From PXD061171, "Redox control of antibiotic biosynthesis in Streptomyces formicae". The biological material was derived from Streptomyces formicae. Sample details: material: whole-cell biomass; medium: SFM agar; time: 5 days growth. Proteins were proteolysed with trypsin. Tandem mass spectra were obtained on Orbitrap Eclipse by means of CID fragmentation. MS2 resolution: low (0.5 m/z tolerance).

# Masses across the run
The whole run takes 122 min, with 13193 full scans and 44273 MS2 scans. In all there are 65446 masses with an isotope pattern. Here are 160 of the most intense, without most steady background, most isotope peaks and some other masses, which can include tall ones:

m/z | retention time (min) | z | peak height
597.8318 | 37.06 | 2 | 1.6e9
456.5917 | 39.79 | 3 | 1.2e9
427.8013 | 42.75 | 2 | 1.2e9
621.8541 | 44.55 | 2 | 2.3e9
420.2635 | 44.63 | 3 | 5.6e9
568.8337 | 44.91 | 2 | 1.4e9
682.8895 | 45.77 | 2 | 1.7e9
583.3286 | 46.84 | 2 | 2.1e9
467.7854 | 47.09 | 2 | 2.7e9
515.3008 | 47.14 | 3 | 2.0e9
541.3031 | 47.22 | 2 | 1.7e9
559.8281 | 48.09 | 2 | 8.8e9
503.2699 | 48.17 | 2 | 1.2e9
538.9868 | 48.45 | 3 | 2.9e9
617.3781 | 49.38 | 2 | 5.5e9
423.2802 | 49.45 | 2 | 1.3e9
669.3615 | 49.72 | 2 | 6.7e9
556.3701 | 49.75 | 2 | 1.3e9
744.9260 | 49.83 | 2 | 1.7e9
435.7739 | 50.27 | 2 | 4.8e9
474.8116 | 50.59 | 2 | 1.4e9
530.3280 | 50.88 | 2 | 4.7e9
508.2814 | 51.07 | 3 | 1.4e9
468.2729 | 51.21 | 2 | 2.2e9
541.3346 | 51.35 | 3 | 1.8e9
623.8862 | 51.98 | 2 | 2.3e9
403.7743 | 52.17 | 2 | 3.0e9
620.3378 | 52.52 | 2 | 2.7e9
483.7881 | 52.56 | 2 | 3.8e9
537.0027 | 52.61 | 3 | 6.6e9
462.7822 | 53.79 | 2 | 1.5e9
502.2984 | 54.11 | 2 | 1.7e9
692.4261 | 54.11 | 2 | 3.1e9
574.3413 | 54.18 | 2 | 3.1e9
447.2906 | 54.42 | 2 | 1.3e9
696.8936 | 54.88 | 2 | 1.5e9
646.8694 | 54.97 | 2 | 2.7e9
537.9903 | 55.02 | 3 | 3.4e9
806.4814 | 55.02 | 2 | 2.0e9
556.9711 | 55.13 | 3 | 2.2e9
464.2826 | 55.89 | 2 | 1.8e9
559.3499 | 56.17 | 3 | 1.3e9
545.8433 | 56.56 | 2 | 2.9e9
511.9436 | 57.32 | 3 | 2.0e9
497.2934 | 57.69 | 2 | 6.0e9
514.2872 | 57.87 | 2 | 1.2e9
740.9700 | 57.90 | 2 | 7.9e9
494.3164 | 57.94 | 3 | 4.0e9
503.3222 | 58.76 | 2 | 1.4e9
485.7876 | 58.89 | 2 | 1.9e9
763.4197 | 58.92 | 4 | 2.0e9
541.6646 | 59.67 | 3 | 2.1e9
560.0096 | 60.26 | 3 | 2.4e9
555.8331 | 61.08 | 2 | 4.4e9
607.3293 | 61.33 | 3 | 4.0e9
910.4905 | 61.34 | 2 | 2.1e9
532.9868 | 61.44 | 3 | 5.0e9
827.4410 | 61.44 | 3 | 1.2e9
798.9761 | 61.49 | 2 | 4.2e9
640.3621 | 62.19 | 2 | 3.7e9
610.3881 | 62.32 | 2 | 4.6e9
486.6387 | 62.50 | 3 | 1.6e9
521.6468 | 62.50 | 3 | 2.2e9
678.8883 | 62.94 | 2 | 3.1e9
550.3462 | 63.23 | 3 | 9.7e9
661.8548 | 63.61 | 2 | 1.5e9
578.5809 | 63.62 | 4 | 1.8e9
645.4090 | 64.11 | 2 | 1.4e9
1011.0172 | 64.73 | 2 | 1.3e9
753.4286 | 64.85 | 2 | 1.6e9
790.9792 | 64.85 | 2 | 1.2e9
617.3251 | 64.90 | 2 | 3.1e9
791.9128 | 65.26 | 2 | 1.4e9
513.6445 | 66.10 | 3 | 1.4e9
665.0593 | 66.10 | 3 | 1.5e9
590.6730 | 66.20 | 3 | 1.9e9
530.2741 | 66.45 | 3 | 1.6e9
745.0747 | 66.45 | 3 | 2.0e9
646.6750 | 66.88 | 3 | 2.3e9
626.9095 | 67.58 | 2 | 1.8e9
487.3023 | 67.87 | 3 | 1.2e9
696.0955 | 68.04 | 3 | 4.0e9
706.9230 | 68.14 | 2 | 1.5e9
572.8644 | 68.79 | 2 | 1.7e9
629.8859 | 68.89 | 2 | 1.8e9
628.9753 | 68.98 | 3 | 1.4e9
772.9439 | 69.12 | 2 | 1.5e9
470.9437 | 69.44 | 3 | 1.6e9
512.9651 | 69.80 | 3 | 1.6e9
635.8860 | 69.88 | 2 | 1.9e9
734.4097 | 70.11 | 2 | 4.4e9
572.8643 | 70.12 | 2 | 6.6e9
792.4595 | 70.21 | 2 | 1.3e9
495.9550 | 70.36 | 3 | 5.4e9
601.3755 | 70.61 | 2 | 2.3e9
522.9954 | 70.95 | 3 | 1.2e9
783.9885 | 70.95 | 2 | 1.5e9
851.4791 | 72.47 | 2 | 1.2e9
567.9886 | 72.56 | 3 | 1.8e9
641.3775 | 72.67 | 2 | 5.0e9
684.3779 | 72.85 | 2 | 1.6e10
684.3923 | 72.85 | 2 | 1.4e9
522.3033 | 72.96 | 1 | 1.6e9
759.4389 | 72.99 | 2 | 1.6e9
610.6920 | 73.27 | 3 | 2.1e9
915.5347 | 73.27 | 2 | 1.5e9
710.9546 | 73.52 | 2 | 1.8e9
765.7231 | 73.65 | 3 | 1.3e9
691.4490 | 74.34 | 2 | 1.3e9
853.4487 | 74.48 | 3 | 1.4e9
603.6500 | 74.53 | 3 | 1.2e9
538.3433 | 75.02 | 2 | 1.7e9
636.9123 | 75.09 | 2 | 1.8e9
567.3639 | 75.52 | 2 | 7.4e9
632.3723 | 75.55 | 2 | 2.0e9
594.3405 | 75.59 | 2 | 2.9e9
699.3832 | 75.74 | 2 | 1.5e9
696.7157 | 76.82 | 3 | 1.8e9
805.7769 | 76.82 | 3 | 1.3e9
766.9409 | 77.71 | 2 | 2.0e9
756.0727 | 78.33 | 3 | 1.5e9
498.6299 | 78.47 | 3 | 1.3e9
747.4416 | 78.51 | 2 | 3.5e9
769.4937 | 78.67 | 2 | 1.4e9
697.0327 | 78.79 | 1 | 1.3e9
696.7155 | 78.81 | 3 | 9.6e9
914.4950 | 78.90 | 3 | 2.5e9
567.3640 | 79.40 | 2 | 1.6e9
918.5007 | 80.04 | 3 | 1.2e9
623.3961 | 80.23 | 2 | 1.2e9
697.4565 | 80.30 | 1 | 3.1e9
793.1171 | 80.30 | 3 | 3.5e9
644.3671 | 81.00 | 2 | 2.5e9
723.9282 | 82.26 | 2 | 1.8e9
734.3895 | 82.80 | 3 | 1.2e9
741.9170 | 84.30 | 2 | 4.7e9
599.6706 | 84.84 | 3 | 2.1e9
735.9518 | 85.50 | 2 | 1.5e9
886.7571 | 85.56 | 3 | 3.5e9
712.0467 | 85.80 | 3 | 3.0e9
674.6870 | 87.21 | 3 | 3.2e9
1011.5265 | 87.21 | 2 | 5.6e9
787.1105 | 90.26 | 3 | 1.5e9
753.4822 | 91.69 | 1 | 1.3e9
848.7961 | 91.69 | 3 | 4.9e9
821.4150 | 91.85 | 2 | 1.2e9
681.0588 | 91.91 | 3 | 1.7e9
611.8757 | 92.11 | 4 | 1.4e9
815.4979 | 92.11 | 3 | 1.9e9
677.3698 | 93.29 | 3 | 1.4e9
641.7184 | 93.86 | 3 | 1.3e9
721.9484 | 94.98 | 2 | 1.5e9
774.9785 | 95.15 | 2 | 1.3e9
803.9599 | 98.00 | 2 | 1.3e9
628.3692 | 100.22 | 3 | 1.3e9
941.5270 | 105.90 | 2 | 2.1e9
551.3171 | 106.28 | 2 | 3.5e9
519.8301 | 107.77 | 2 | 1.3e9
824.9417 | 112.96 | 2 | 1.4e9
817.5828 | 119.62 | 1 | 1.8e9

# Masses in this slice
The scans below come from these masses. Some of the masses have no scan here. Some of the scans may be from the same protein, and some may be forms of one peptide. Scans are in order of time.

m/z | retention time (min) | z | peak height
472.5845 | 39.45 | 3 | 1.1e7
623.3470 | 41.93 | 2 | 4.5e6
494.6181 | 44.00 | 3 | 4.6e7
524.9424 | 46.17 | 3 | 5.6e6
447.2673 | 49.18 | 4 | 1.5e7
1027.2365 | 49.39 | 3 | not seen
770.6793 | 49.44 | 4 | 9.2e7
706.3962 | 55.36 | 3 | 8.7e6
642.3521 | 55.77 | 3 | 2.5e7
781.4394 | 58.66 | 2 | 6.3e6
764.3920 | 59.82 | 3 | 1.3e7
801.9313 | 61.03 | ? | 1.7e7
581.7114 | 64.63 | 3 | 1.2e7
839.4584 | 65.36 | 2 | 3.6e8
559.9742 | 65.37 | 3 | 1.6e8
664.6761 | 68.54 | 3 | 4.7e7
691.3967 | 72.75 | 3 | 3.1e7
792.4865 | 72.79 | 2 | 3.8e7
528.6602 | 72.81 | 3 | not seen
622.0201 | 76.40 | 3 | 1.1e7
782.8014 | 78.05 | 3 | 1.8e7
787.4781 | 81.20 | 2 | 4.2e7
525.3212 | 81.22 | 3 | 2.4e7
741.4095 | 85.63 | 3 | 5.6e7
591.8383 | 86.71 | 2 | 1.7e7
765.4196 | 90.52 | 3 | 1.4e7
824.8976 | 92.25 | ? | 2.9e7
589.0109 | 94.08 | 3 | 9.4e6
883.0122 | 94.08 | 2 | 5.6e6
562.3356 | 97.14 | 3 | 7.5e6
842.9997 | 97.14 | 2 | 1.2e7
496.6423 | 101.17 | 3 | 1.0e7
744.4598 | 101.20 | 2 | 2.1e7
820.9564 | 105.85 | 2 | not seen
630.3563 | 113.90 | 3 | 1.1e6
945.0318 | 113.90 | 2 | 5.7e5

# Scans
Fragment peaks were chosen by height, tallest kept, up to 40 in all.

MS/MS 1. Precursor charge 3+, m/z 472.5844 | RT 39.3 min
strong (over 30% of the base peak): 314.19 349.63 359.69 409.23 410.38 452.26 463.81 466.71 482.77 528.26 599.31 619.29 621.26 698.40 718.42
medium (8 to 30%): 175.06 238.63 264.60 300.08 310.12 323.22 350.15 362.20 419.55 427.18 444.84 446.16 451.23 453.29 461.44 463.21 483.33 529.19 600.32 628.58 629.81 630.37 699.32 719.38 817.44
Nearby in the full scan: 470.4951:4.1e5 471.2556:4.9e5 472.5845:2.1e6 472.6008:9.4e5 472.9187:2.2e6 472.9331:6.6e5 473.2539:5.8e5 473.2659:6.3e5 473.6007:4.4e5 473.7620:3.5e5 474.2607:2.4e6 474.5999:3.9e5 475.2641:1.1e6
Fragment annotation: y5 at 599.31; y4 at 528.26; b4 at 718.42; y6 at 698.40; precursor-H2O+++ at 466.71; b3 at 619.29; b5++ at 409.23; y6++ at 349.63; b9++ at 621.26; y5 M+1 at 600.32; y3 at 427.18; b4 M+1 at 719.38; y5++ at 300.08; y4 M+1 at 529.19; y6 M+1 at 699.32; b1 at 362.20; y4++ at 264.60; b5 at 817.44; b6++ at 444.84; y1 at 175.06
Match: [+304.2071]-GPC[+57.0215]VVATHDR [0.99]

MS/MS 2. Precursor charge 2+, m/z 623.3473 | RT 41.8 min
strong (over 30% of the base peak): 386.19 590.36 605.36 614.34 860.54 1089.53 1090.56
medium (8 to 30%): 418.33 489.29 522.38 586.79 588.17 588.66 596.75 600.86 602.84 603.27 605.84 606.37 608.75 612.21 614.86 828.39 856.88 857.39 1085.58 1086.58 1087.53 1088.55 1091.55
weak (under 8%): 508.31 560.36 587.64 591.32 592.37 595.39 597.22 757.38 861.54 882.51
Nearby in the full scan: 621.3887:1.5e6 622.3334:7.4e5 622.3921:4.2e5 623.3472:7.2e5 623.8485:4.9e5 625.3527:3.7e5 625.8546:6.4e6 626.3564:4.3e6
Fragment annotation: b6 at 860.54; y4 at 386.19; precursor-H2O++ at 614.34; b1 at 418.33; y9 at 828.39; b2 at 489.29; b6 M+1 at 861.54; y8 at 757.38; b3 at 560.36
Match: [+304.2071]-LAAQGDGGPR [0.90]

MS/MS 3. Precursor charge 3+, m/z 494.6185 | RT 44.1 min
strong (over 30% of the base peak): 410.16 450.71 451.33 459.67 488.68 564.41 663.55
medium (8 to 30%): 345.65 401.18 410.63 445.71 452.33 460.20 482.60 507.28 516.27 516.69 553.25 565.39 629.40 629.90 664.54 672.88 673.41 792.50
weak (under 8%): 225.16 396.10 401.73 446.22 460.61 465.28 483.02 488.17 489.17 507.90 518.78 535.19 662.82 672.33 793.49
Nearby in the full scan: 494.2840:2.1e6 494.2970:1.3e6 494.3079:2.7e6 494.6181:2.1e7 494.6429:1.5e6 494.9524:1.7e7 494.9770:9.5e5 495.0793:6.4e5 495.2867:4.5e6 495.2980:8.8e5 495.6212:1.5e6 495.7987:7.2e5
Fragment annotation: b9++ at 459.67; y2 at 564.41; y1 at 451.33; b8++ at 410.16; precursor-H2O+++ at 488.68; y3 at 663.55; b9-H2O++ at 450.71; b10++ at 516.27; y9++ at 629.40; b8-H2O++ or y8+++ at 401.18; y10++ at 672.88; b7++ at 345.65; y4 at 792.50; b10-H2O++ at 507.28; y3 M+1 at 664.54; b6 at 553.25; y1 M+1 at 452.33; b2 at 225.16; y5++ at 465.28; b7-H2O at 672.33; b6-H2O at 535.19; y4 M+1 at 793.49
Match: HSGASLHEVIK[+304.2071] [0.99]

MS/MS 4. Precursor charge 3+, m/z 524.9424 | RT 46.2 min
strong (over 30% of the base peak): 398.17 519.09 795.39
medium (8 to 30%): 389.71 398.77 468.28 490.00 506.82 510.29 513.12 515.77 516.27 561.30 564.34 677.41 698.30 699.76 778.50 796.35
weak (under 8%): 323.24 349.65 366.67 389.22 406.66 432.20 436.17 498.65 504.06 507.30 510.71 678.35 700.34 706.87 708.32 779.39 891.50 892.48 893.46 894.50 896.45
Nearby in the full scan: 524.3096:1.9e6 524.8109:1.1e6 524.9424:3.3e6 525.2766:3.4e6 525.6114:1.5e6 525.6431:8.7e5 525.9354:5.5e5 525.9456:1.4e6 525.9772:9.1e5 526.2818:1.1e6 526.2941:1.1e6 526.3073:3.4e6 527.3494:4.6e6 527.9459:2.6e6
Fragment annotation: precursor-H2O+++ at 519.09; y6++ at 398.17; y6 at 795.39; b4 at 778.50; b2 at 564.34; b3 at 677.41; y6 M+1 at 796.35; y4 at 561.30; b9++ at 699.76; b6++ at 506.82; y5 at 698.30; y5++ at 349.65; b1 at 436.17; b4 M+1 at 779.39; b3 M+1 at 678.35; y3 at 432.20; y7 at 896.45
Match: [+304.2071]-MQLTPHEQER [0.99]

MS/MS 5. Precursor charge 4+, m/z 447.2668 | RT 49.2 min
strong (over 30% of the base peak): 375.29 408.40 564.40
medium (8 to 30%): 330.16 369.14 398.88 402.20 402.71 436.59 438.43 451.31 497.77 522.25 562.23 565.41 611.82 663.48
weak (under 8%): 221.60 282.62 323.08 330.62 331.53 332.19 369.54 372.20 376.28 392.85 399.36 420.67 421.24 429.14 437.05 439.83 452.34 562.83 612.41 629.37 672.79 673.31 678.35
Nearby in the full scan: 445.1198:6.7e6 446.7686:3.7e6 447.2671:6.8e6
Relative to scan 3, the neutral mass is about 304.20 Da heavier. Shared peaks include scan 3's y1, y2 and y3. Shifted by that mass, divided by the ion's charge: scan 3's b7++ to 497.77, b8++ to 562.23, b9++ to 611.82.
Fragment annotation: b9+++ at 408.40; b8+++ at 375.29; y2 at 564.40; y1 at 451.31; y3 at 663.48; b7++ at 497.77; y6++ at 522.25; b9++ at 611.82; b8++ at 562.23; y1 M+1 at 452.34
Match: [+304.2071]-HSGASLHEVIK[+304.2071] [0.99]

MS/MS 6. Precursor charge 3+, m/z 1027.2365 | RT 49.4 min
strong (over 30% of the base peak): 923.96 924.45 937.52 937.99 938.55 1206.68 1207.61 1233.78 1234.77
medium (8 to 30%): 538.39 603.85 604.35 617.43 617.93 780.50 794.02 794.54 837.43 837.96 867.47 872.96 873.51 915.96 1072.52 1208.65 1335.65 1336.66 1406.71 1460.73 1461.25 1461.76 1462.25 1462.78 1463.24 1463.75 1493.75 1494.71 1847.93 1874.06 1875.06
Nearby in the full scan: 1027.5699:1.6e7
Fragment annotation: b12++ at 937.99; y8 at 1206.68; b6 at 1233.78; b6 M+1 at 1234.77; y14++ at 923.96; b6++ at 617.43; y5 at 867.47; y8++ at 603.85; y9 at 1335.65; b12 M+1 at 1875.06; b11++ at 873.51; y9 M+1 at 1336.66; b12 at 1874.06; b9++ at 794.02; b10++ at 837.96; y4 at 780.50; y11 M+1 at 1494.71; y17++ at 1072.52; y11 at 1493.75; y2 at 538.39; y10 at 1406.71
Match: [+304.2071]-SK[+304.2071]LPAQPQQSAEPNQSNQSK[+304.2071] [0.99]

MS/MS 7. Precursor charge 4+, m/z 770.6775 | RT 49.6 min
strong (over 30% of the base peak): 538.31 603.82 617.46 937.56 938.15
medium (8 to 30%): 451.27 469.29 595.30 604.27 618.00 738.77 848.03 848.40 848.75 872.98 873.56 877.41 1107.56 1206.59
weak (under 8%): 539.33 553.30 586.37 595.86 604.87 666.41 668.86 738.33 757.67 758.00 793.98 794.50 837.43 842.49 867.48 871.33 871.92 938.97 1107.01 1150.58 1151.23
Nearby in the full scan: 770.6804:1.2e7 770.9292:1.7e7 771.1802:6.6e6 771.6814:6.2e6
The same neutral mass as scan 6, at another charge and at about the same time. Shared peaks include scan 6's b6++, b9++, y2, y5, y8 and y8++.
Fragment annotation: b3 or b12++ at 937.56; y8++ at 603.82; y2 at 538.31; b6++ at 617.46; y1 at 451.27; b11++ at 872.98; b3++ at 469.29; y8 at 1206.59; b15++ at 1107.56; y3 at 666.41; y5 at 867.48; y11-H2O++ at 738.33; b5++ at 553.30; y2 M+1 at 539.33; b9++ at 793.98; b10++ at 837.43; b16++ at 1150.58
Match: [+304.2071]-SK[+304.2071]LPAQPQQSAEPNQSNQSK[+304.2071] [0.99]

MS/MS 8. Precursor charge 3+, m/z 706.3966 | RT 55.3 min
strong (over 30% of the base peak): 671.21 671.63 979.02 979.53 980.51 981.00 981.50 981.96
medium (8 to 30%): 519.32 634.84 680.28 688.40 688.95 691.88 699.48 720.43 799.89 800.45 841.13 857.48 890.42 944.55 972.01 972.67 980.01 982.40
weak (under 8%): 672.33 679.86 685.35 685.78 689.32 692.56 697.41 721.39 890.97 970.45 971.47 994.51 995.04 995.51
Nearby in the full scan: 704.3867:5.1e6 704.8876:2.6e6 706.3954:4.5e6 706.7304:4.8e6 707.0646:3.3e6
Fragment annotation: y11++ at 799.89; y6 at 720.43; b2 at 519.32; b7++ at 699.48; y9++ at 691.88; b12++ at 972.01; y12++ at 857.48; b6++ at 634.84; b11++ at 890.42; b10++ at 841.13; y6 M+1 at 721.39
Match: [+304.2071]-VDSETK[+304.2071]EPSVVYR [0.90]

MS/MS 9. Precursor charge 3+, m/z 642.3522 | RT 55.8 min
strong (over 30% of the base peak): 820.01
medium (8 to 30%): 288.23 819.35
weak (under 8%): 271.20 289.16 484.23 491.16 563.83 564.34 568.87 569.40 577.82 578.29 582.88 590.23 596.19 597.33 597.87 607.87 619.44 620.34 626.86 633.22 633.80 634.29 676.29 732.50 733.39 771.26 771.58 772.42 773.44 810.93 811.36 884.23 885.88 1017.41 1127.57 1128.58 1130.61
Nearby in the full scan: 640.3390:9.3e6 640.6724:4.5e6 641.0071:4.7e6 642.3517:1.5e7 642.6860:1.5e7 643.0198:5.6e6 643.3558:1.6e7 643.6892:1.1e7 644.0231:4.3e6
Fragment annotation: b13++ at 819.35; y2 at 288.23; y7 at 771.26; b4 at 732.50; b8++ at 577.82; y11++ at 597.33; b8-H2O++ at 568.87; b4 M+1 at 733.39; b3 at 619.44; b2 at 491.16
Match: [+304.2071]-ADQLPSTHPVTADIR [0.99]

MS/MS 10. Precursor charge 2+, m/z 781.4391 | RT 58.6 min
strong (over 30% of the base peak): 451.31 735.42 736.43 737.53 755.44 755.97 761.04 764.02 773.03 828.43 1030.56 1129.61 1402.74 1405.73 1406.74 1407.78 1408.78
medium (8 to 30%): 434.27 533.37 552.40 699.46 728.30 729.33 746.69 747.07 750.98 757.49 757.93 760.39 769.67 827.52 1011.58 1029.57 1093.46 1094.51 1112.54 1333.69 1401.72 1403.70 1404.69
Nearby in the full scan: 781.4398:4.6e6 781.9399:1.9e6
Fragment annotation: b4 at 735.42; y1 at 451.31; y4 at 827.52; b1 at 434.27; y6-H2O at 1011.58; y3 at 699.46; b2 at 533.37; y2 at 552.40; b7-H2O at 1093.46; y6 at 1029.57
Match: [+304.2071]-EVSDQFTK[+304.2071] [0.99]

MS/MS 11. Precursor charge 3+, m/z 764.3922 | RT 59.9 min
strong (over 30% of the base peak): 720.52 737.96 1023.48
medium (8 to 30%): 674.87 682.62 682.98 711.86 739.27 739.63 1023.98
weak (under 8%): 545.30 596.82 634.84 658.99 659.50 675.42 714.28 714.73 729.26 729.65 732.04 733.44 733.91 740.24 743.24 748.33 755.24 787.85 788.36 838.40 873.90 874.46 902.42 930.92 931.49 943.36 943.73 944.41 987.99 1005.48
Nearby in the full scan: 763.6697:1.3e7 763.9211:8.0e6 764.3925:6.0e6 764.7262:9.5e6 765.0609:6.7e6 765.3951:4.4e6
Fragment annotation: b18++ at 1023.48; b9++ at 674.87; b13++ at 873.90; y12 at 943.36; b17++ at 987.99; b14++ at 902.42; y8 at 545.30; b12++ at 838.40; b4 at 748.33
Match: [+304.2071]-LNTDPM[+15.9949]VTRPETAGGGGALGG [0.90]

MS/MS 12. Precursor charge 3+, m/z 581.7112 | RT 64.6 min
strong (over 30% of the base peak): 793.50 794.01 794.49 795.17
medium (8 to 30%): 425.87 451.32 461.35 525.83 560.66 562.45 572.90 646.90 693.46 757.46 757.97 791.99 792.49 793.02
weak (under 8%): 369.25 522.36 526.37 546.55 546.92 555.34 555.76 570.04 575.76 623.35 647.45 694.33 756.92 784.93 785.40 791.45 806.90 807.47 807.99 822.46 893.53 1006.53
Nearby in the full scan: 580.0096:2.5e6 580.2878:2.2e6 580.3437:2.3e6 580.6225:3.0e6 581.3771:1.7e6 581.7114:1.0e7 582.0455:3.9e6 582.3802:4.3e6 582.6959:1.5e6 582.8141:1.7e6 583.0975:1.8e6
Fragment annotation: b4++ at 525.83; y1 at 451.32; b3++ at 461.35; b2++ at 425.87; y3 at 693.46; b6++ at 646.90; y2-H2O at 562.45; b1++ at 369.25; y5 at 893.53; y4 at 822.46; y6 at 1006.53; y3 M+1 at 694.33
Match: [+304.2071]-K[+304.2071]LAELEK[+304.2071] [0.99]

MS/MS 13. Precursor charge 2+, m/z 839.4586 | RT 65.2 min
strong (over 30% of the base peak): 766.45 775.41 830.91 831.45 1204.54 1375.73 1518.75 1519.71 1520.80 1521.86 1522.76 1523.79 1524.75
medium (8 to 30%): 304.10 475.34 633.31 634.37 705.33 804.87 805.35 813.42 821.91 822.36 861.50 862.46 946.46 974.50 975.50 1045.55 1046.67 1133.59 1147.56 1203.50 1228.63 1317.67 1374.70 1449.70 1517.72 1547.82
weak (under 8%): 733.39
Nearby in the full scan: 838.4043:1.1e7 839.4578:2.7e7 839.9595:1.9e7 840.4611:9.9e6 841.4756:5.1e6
Fragment annotation: b11 at 1374.70; b7 at 974.50; y5 at 633.31; a5 at 705.33; b8 at 1045.55; b2 at 475.34; y2 at 304.10; y11 at 1203.50; b6 at 861.50; b10-NH3 at 1228.63; b5 at 733.39
Match: [+304.2071]-GLGSNQIASLERE [0.75]

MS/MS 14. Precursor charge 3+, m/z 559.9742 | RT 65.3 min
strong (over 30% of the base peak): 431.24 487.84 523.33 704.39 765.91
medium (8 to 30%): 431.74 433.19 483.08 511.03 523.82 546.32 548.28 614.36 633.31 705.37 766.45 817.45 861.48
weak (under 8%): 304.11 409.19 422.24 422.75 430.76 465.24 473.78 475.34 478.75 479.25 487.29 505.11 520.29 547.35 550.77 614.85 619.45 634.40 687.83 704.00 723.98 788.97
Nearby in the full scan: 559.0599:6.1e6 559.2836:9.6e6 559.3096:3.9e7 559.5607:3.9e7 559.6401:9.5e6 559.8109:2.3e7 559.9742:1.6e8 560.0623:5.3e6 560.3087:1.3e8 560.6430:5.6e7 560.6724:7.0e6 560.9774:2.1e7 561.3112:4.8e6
Fragment annotation: b7++ at 487.84; y6 at 704.39; b6++ at 431.24; b8++ at 523.33; b12++ at 765.91; y5 at 633.31; y3 at 433.19; b10-H2O++ at 614.36; b6 at 861.48; y6 M+1 at 705.37; y4 at 546.32; y7 at 817.45; y2 at 304.11; y5 M+1 at 634.40; b6-H2O++ at 422.24; b7-H2O++ at 478.75; b4 at 619.45; b2 at 475.34; y7++ at 409.19
Match: [+304.2071]-GLGSNQIASLERE [0.99]

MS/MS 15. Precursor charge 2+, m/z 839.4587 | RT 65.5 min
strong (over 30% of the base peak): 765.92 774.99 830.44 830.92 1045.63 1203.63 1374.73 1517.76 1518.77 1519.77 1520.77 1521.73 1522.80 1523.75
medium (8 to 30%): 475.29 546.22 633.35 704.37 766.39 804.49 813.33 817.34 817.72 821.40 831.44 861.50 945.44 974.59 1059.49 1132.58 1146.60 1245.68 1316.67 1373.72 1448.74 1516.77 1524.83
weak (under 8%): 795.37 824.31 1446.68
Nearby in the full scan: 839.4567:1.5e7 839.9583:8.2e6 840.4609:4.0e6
The same neutral mass as scan 14, in a different charge state and at about the same time. Shared peaks include scan 14's b2, b6, b12++, y4, y5, y6 and y7.
Fragment annotation: y11 at 1203.63; b12++ at 765.92; b11 at 1374.73; precursor-H2O++ at 830.44; b8 at 1045.63; y6 at 704.37; b7 at 974.59; b6 at 861.50; b2 at 475.29; y12 at 1316.67; b9 at 1132.58; y5 at 633.35; y9 at 1059.49; y10 at 1146.60; y7 at 817.34; b10 at 1245.68; y8 at 945.44; y4 at 546.22
Match: [+304.2071]-GLGSNQIASLERE [0.99]

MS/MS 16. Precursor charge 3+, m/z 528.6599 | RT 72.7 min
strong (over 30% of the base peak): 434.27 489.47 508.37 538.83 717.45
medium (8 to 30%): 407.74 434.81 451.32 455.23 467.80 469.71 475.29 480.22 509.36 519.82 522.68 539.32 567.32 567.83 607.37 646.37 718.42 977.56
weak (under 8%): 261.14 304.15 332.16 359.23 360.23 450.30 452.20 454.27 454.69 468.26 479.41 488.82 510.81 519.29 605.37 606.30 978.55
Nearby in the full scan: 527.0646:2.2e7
Fragment annotation: y2 at 508.37; b1 or y5++ at 434.27; b4 at 717.45; b6++ at 489.47; b7++ at 538.83; y1 at 451.32; b8++ at 567.32; b5++ at 407.74; b6 at 977.56; b3 at 646.37; y7++ at 519.82; b4 M+1 at 718.42; y2 M+1 at 509.36; y3 at 607.37; b6-H2O++ at 480.22; y6++ at 469.71; precursor-H2O+++ at 522.68; y3++ at 304.15; y1 M+1 at 452.20; b6 M+1 at 978.55; b4++ at 359.23
Match: [+304.2071]-ELVAPYVGK[+304.2071] [0.99]

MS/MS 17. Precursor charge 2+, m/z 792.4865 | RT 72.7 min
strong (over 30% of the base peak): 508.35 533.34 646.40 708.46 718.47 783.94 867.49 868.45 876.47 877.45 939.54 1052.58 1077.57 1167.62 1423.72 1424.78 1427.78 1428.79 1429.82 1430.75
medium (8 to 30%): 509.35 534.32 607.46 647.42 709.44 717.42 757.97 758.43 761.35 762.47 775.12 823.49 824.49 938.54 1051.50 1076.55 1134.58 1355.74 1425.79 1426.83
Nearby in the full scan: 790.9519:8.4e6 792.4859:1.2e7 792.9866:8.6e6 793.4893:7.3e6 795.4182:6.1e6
The same neutral mass as scan 16, at another charge and at about the same time. The peaks in common include that scan's b3, b4, y2 and y3.
Fragment annotation: y2 at 508.35; y5 at 867.49; b3 at 646.40; b4 at 717.42; y6 at 938.54; b7 at 1076.55; y3 at 607.46
Match: [+304.2071]-ELVAPYVGK[+304.2071] [0.85]; [+304.2071]-EVLAPYVGK[+304.2071] [0.05]

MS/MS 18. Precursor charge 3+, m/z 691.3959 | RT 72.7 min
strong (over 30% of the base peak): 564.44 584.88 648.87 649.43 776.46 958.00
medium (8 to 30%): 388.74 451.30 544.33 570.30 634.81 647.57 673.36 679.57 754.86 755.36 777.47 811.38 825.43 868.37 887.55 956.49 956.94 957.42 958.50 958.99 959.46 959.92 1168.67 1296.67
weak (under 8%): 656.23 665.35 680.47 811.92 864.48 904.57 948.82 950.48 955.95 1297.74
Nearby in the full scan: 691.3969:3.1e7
Fragment annotation: b8++ at 648.87; y4 at 776.46; b7++ at 584.88; y2 at 564.44; b10++ at 754.86; y1 at 451.30; y3 or a3 at 679.57; y4++ at 388.74; b8 at 1296.67; y4 M+1 at 777.47; b7 at 1168.67; b11++ at 811.38; y5-NH3 at 887.55; y5 at 904.57; b8 M+1 at 1297.74; a5 at 864.48
Match: [+304.2071]-RVFANFEQPDLK[+304.2071] [0.99]

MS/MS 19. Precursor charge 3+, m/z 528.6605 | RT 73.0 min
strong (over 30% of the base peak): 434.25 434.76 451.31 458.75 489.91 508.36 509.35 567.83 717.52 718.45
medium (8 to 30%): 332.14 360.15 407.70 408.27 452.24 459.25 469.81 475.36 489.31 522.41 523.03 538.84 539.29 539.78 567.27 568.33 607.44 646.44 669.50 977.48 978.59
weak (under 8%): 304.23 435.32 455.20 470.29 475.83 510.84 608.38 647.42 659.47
Same neutral mass as scan 17, in a different charge state and at about the same time. The peaks in common include scan 17's b3, b4, y2 and y3.
Fragment annotation: y2 at 508.36; b4 at 717.52; y1 at 451.31; y5++ at 434.76; b4 M+1 at 718.45; y2 M+1 at 509.35; b7++ at 538.84; b6++ at 489.31; b5++ at 407.70; b6 at 977.48; b3 at 646.44; y1 M+1 at 452.24; y3 at 607.44; y6++ at 469.81; precursor-H2O+++ at 523.03; y3++ at 304.23; b3 M+1 at 647.42
Match: [+304.2071]-ELVAPYVGK[+304.2071] [0.99]

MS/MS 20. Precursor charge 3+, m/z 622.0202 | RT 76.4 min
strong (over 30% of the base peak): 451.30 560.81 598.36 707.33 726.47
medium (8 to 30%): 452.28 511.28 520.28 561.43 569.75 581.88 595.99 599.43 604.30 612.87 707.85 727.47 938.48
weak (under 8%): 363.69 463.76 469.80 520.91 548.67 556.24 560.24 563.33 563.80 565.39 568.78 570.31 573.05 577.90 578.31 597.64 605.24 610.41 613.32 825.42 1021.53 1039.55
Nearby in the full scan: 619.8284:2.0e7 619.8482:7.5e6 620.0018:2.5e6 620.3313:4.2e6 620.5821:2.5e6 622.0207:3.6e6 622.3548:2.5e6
Fragment annotation: b9-H2O++ at 560.81; y1 at 451.30; y2 at 598.36; b11++ at 707.33; y3 at 726.47; b8-H2O++ or y6-H2O++ at 511.28; y6++ or b8++ at 520.28; b9++ at 569.75; y1 M+1 at 452.28; b7 at 938.48; y3 M+1 at 727.47; y2 M+1 at 599.43; y3++ at 363.69; b7++ at 469.80; y5++ at 463.76
Match: [+304.2071]-AGGDYGLTVQFK[+304.2071] [0.99]

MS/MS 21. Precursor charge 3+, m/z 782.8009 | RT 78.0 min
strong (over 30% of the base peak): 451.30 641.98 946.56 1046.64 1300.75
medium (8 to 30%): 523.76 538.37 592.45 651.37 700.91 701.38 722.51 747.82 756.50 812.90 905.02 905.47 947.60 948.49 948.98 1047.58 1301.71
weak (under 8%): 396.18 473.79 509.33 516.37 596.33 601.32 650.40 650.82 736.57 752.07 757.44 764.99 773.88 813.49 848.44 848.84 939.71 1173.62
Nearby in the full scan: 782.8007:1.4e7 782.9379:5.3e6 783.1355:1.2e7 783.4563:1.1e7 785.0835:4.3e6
Fragment annotation: b11-H2O++ at 641.98; y7 at 1046.64; b7 at 946.56; b11 at 1300.75; y1 at 451.30; y11++ at 700.91; y7++ at 523.76; y2 at 538.37; y7 M+1 at 1047.58; b16++ at 905.02; b11 M+1 at 1301.71; b17++ at 948.98; y3 at 651.37; y4 at 722.51; b7 M+1 at 947.60; b10-H2O++ at 592.45; b14++ at 812.90; b10++ at 601.32; b15++ at 848.44; b7++ at 473.79; b11++ at 650.82; b17-H2O++ at 939.71; y12++ at 736.57
Match: [+304.2071]-GLVTEAAPGTVPQVALSK[+304.2071] [0.90]

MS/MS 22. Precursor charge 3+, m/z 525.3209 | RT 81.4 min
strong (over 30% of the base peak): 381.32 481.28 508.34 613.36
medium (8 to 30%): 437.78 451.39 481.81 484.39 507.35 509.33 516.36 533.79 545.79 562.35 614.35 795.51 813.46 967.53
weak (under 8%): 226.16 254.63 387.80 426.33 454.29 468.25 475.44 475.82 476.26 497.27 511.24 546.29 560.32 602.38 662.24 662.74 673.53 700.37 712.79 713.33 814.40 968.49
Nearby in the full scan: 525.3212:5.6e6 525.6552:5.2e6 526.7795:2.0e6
Fragment annotation: y5++ at 381.32; y2 at 508.34; y7++ at 481.28; b6 at 613.36; b8 at 813.46; y1 at 451.39; b5 or b10++ at 484.39; y8++ at 545.79; b10 at 967.53; y2 M+1 at 509.33; b11++ at 533.79; b8-H2O at 795.51; b6 M+1 at 614.35; y6++ at 437.78; b12++ at 562.35; b10-H2O++ at 475.44; b8 M+1 at 814.40; y2++ at 254.63; y1++ at 226.16; y9++ at 602.38; b10 M+1 at 968.49; b7 at 700.37
Match: VSALLESLPGVGK[+304.2071] [0.99]

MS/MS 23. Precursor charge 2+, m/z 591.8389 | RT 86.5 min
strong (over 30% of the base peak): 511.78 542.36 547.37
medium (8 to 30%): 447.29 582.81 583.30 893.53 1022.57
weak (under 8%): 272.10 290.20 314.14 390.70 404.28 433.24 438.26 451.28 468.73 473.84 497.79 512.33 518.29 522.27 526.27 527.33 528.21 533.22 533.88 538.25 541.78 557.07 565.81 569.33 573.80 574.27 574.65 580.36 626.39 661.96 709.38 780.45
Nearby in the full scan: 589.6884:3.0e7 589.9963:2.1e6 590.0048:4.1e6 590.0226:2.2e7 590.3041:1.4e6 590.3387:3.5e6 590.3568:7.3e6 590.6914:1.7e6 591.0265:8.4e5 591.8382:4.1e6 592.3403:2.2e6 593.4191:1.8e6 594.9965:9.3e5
Fragment annotation: -
Match: no reliable match

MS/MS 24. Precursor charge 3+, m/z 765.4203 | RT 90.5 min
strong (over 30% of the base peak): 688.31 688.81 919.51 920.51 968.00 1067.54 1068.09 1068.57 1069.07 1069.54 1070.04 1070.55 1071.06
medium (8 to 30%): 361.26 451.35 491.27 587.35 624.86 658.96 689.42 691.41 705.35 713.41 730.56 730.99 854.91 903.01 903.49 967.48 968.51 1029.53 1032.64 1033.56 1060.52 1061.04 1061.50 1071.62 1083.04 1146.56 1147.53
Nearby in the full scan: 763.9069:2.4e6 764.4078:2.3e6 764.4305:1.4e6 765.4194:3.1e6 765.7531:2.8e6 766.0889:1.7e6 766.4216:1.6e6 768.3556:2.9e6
Fragment annotation: y12++ at 688.81; b5 at 919.51; b14++ at 968.00; b16++ at 1061.04; b6 at 1032.64; b3 at 691.41; y3 at 361.26; y5 at 587.35; b13++ at 903.49; b1 at 491.27; b12++ at 854.91
Match: [+304.2071]-WAELDLVGTYVRPESVR [0.90]

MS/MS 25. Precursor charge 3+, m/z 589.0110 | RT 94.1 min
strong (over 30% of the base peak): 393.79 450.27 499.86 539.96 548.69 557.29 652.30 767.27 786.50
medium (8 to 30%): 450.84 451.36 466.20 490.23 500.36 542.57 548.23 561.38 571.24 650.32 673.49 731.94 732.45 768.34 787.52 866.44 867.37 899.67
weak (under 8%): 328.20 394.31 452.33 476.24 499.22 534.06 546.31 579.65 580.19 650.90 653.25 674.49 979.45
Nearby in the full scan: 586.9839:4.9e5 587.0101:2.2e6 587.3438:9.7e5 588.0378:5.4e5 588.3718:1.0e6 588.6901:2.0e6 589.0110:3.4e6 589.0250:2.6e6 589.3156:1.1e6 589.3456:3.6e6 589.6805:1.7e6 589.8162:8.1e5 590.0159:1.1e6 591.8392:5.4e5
Fragment annotation: b6++ at 450.27; b7++ at 499.86; b8++ at 557.29; y6 at 767.27; b5++ at 393.79; y5 at 652.30; b5 at 786.50; y7 at 866.44; b4 at 673.49; y8++ at 490.23; b10++ at 650.32; y3 at 466.20; b11++ at 731.94; y6 M+1 at 768.34; y7 M+1 at 867.37; b5 M+1 at 787.52; b6 at 899.67; y5 M+1 at 653.25; y8 at 979.45; b4 M+1 at 674.49
Match: [+304.2071]-ALALIIVDGEYQR [0.99]

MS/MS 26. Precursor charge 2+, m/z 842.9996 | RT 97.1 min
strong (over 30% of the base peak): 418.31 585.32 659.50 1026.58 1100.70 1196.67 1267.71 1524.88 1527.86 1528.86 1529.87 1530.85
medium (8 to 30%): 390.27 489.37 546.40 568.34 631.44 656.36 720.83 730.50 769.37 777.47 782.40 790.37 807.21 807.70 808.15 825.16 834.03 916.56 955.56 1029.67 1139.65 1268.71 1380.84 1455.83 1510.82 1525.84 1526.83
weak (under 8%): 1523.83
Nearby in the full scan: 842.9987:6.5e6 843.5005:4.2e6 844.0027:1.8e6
Fragment annotation: y13 at 1267.71; y12 at 1196.67; b9 at 1100.70; b1 at 418.31; y10 at 1026.58; b4 at 659.50; y5 at 585.32; b8 at 1029.67; b2 at 489.37; y6 at 656.36; b3 at 546.40; y9 at 955.56; b7 at 916.56; b5 at 730.50; y5-NH3 at 568.34; a1 at 390.27; y7 at 769.37; precursor-H2O++ at 834.03; b13 at 1510.82; y11 at 1139.65; a4 at 631.44
Match: [+304.2071]-LAGIADALAPALER [0.99]

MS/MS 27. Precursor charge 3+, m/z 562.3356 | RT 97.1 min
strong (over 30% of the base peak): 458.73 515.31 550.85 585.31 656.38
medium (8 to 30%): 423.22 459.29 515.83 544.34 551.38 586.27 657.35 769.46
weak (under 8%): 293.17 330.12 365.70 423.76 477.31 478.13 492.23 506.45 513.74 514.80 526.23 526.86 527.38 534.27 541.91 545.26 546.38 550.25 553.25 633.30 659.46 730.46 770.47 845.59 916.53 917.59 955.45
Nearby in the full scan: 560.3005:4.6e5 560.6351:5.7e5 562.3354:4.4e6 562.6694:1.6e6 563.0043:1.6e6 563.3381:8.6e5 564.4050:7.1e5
Same neutral mass as scan 26, at another charge and at about the same time. Shared peaks include that scan's b4, b5, b7, y5, y6, y7 and y9.
Fragment annotation: b9++ at 550.85; y5 at 585.31; b8++ at 515.31; b7++ at 458.73; y6 at 656.38; y7 at 769.46; y5 M+1 at 586.27; y6 M+1 at 657.35; b6++ at 423.22; b7 at 916.53; y7 M+1 at 770.47; b4 at 659.46; b8-H2O++ at 506.45; b6 at 845.59; b9-H2O++ at 541.91; y10++ at 513.74; b5 at 730.46; b7 M+1 at 917.59; y5++ at 293.17; y9 at 955.45
Match: [+304.2071]-LAGIADALAPALER [0.99]

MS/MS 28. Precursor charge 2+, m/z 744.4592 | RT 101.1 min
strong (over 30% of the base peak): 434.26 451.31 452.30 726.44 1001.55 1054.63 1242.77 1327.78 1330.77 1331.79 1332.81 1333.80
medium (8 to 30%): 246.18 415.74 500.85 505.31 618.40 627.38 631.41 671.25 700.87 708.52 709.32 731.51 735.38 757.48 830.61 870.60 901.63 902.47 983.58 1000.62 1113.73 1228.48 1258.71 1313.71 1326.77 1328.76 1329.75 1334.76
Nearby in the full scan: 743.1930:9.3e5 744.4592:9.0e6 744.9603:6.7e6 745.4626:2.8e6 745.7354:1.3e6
Fragment annotation: y10 at 1054.63; b9 at 1242.77; b1 at 434.26; b4 at 731.51; b7 at 1000.62; b3 at 618.40; b5 at 830.61; y8 at 870.60; b6 at 901.63; b2 at 505.31; y9 at 983.58; precursor-H2O++ at 735.38; y7 at 757.48; y2 at 246.18; b8 at 1113.73; b10 at 1313.71; b6 M+1 at 902.47
Match: [+304.2071]-EALLVAVLEAR [0.99]

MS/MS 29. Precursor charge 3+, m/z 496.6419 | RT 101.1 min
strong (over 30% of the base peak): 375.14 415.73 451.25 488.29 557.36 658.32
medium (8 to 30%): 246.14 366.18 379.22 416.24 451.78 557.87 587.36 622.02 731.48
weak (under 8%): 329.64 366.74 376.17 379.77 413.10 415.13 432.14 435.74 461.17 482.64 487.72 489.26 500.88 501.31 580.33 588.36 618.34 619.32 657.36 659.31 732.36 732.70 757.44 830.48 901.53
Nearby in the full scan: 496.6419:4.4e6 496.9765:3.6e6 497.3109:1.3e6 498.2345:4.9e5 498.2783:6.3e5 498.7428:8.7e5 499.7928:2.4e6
The same neutral mass as scan 28, in a different charge state and at about the same time. Shared peaks include that scan's b3, b4, b5, b6, y2 and y7.
Fragment annotation: b6++ at 451.25; b5++ at 415.73; b8++ at 557.36; y4 at 488.29; y3 at 375.14; y6 at 658.32; y5 at 587.36; b4 at 731.48; b9++ at 622.02; y7++ at 379.22; b4++ at 366.18; y2 at 246.14; b7++ at 500.88; y7 at 757.44; y6 M+1 at 659.31; y5 M+1 at 588.36; b3 at 618.34; y4 M+1 at 489.26; y3 M+1 at 376.17; b10++ at 657.36; b6 at 901.53; b4 M+1 at 732.36; y6++ at 329.64; y8++ at 435.74; b5 at 830.48; b3 M+1 at 619.32
Match: [+304.2071]-EALLVAVLEAR [0.99]

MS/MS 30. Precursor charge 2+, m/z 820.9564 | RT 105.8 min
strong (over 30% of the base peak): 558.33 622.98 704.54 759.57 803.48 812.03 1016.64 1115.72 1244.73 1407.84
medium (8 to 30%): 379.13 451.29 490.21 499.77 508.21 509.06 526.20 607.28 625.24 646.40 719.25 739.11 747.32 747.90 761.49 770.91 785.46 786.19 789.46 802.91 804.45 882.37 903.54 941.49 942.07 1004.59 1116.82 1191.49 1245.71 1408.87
Fragment annotation: b8 at 1115.72; b9 at 1244.73; b10 at 1407.84; precursor-H2O++ at 812.03; b7 at 1016.64; b4 at 759.57; y4-H2O at 508.21; y3-H2O at 379.13; b6 at 903.54; b8 M+1 at 1116.82; y4 at 526.20; b9 M+1 at 1245.71; y8 at 882.37; y5-H2O at 607.28; b10 M+1 at 1408.87; b3 at 646.40; y5 at 625.24
Match: [+304.2071]-LDLLGSLVEYNT [0.99]

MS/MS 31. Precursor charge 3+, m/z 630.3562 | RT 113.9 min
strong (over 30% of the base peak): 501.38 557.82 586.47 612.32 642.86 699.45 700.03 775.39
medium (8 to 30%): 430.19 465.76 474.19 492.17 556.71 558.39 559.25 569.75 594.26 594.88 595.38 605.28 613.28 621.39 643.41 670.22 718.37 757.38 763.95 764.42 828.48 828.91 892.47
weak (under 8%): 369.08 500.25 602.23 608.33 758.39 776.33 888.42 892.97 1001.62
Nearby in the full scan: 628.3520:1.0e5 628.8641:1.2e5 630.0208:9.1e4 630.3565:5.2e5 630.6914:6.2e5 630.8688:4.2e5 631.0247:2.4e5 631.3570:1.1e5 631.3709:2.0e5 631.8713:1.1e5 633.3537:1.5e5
Fragment annotation: b7++ at 501.38; b9++ at 586.47; b8++ at 557.82; b11++ at 699.45; y7 at 775.39; b10++ at 642.86; b12++ at 763.95; y4 at 492.17; y6 at 718.37; y5 at 605.28; y4-H2O at 474.19; b13++ at 828.48; b14++ at 892.47; y7 M+1 at 776.33; y8 at 888.42; b7 at 1001.62
Match: [+304.2071]-QALLEAALGLLEEQS [0.90]

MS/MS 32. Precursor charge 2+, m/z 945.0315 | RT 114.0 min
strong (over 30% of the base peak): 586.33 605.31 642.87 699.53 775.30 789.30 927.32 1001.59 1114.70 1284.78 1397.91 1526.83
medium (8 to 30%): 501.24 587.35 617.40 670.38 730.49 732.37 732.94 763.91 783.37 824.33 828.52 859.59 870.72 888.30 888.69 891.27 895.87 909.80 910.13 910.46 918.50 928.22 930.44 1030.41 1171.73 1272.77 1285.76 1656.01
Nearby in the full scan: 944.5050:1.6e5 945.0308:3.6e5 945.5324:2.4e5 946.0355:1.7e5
Same neutral mass as scan 31, in a different charge state and at about the same time. Recurring here: that scan's b7, y5, y7 and y8.
Fragment annotation: b10 at 1284.78; b8 at 1114.70; b11 at 1397.91; y7 at 775.30; b7 at 1001.59; b12 at 1526.83; y5 at 605.31; y8 at 888.30; b6 at 930.44; b10 M+1 at 1285.76; b13 at 1656.01; b9 at 1171.73; b5 at 859.59; b4 at 730.49; y10 at 1030.41; y12 at 1272.77; b3 at 617.40
Match: [+304.2071]-QALLEAALGLLEEQS [0.99]

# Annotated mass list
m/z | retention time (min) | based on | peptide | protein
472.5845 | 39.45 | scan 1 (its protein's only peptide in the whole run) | [+304.2071]-GPC[+57.0215]VVATHDR | ATPase component of ABC transporter (A0A291QNM4) (rests on one peptide)
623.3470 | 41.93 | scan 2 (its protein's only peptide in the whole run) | [+304.2071]-LAAQGDGGPR | HTH tetR-type domain-containing protein (A0A291QNE1) (rests on one peptide)
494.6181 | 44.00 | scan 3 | HSGASLHEVIK[+304.2071] | Integration host factor (A0A291Q3H5)
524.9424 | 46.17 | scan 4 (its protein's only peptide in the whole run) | [+304.2071]-MQLTPHEQER | ureA (rests on one peptide)
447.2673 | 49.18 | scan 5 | [+304.2071]-HSGASLHEVIK[+304.2071] | Integration host factor (A0A291Q3H5)
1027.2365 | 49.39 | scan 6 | [+304.2071]-SK[+304.2071]LPAQPQQSAEPNQSNQSK[+304.2071] | nuoI
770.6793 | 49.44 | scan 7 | [+304.2071]-SK[+304.2071]LPAQPQQSAEPNQSNQSK[+304.2071] | nuoI
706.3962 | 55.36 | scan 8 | [+304.2071]-VDSETK[+304.2071]EPSVVYR | hpf
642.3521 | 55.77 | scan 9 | [+304.2071]-ADQLPSTHPVTADIR | Aminopeptidase N (A0A291Q8I6)
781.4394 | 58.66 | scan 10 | [+304.2071]-EVSDQFTK[+304.2071] | Transcriptional regulator, TetR family (A0A291QGH6)
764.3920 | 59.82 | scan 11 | [+304.2071]-LNTDPM[+15.9949]VTRPETAGGGGALGG | hpf
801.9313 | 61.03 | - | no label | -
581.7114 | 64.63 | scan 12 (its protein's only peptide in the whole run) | [+304.2071]-K[+304.2071]LAELEK[+304.2071] | Putative secreted protein (A0A291Q6G3) (rests on one peptide)
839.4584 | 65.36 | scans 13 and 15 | [+304.2071]-GLGSNQIASLERE | Integration host factor (A0A291Q3H5)
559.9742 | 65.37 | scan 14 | [+304.2071]-GLGSNQIASLERE | Integration host factor (A0A291Q3H5)
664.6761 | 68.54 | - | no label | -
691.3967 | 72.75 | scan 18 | [+304.2071]-RVFANFEQPDLK[+304.2071] | Aminopeptidase N (A0A291Q8I6)
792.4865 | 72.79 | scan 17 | [+304.2071]-ELVAPYVGK[+304.2071] | Aminopeptidase N (A0A291Q8I6)
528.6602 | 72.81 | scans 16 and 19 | [+304.2071]-ELVAPYVGK[+304.2071] | Aminopeptidase N (A0A291Q8I6)
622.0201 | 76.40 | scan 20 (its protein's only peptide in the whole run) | [+304.2071]-AGGDYGLTVQFK[+304.2071] | Gram-positive cocci surface proteins LPxTG domain-containing protein (A0A291Q9Q1) (rests on one peptide)
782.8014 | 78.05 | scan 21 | [+304.2071]-GLVTEAAPGTVPQVALSK[+304.2071] | nuoI
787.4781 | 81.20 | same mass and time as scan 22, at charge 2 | VSALLESLPGVGK[+304.2071] | Integration host factor (A0A291Q3H5)
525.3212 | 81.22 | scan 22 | VSALLESLPGVGK[+304.2071] | Integration host factor (A0A291Q3H5)
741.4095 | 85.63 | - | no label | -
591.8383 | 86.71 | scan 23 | no label | -
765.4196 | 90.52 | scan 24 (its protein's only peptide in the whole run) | [+304.2071]-WAELDLVGTYVRPESVR | Methyl-accepting chemotaxis protein (A0A291QHM3) (rests on one peptide)
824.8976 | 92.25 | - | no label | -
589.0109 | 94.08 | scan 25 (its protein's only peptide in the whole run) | [+304.2071]-ALALIIVDGEYQR | Secreted protein (A0A291QKQ3) (rests on one peptide)
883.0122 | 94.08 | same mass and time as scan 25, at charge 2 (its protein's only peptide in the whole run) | [+304.2071]-ALALIIVDGEYQR | Secreted protein (A0A291QKQ3) (rests on one peptide)
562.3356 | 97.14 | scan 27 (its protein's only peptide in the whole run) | [+304.2071]-LAGIADALAPALER | Transcriptional regulator, TetR family (A0A291QKP6) (rests on one peptide)
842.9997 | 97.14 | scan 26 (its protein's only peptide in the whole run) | [+304.2071]-LAGIADALAPALER | Transcriptional regulator, TetR family (A0A291QKP6) (rests on one peptide)
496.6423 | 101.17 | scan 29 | [+304.2071]-EALLVAVLEAR | Transcriptional regulator, TetR family (A0A291Q6Y8)
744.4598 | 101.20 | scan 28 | [+304.2071]-EALLVAVLEAR | Transcriptional regulator, TetR family (A0A291Q6Y8)
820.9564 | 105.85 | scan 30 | [+304.2071]-LDLLGSLVEYNT | Transcriptional regulator, TetR family (A0A291Q6Y8)
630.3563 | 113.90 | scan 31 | [+304.2071]-QALLEAALGLLEEQS | Transcriptional regulator, TetR family (A0A291QGH6)
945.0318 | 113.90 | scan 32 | [+304.2071]-QALLEAALGLLEEQS | Transcriptional regulator, TetR family (A0A291QGH6)

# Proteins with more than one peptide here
- Scans 3, 5, 14, 15 and 22: 3 peptides of Integration host factor (KY5_1263c, A0A291Q3H5). These scans cover residues 34-44, 57-69 and 89-101 of its 107 residues. Scan 13 may belong here too.
- Scans 6, 7 and 21: 2 peptides of NADH-quinone oxidoreductase subunit I (nuoI, A0A291QE48). These scans cover residues 14-33 and 196-213 of its 237 residues.
- Scans 8 and 11: 2 peptides of Ribosome hibernation promoting factor (hpf, A0A291Q904). These scans cover residues 187-199 and 210-230 of its 230 residues.
- Scans 9, 16, 17, 18 and 19: 3 peptides of Aminopeptidase N (KY5_2765, A0A291Q8I6). These scans cover residues 140-151, 364-378 and 772-780 of its 857 residues.
- Scans 10, 31 and 32: 2 peptides of Transcriptional regulator, TetR family (KY5_5640c, A0A291QGH6). These scans cover residues 18-32 and 138-145 of its 208 residues.
- Scans 28, 29 and 30: 2 peptides of Transcriptional regulator, TetR family (KY5_2473, A0A291Q6Y8). These scans cover residues 54-64 and 77-88 of its 207 residues.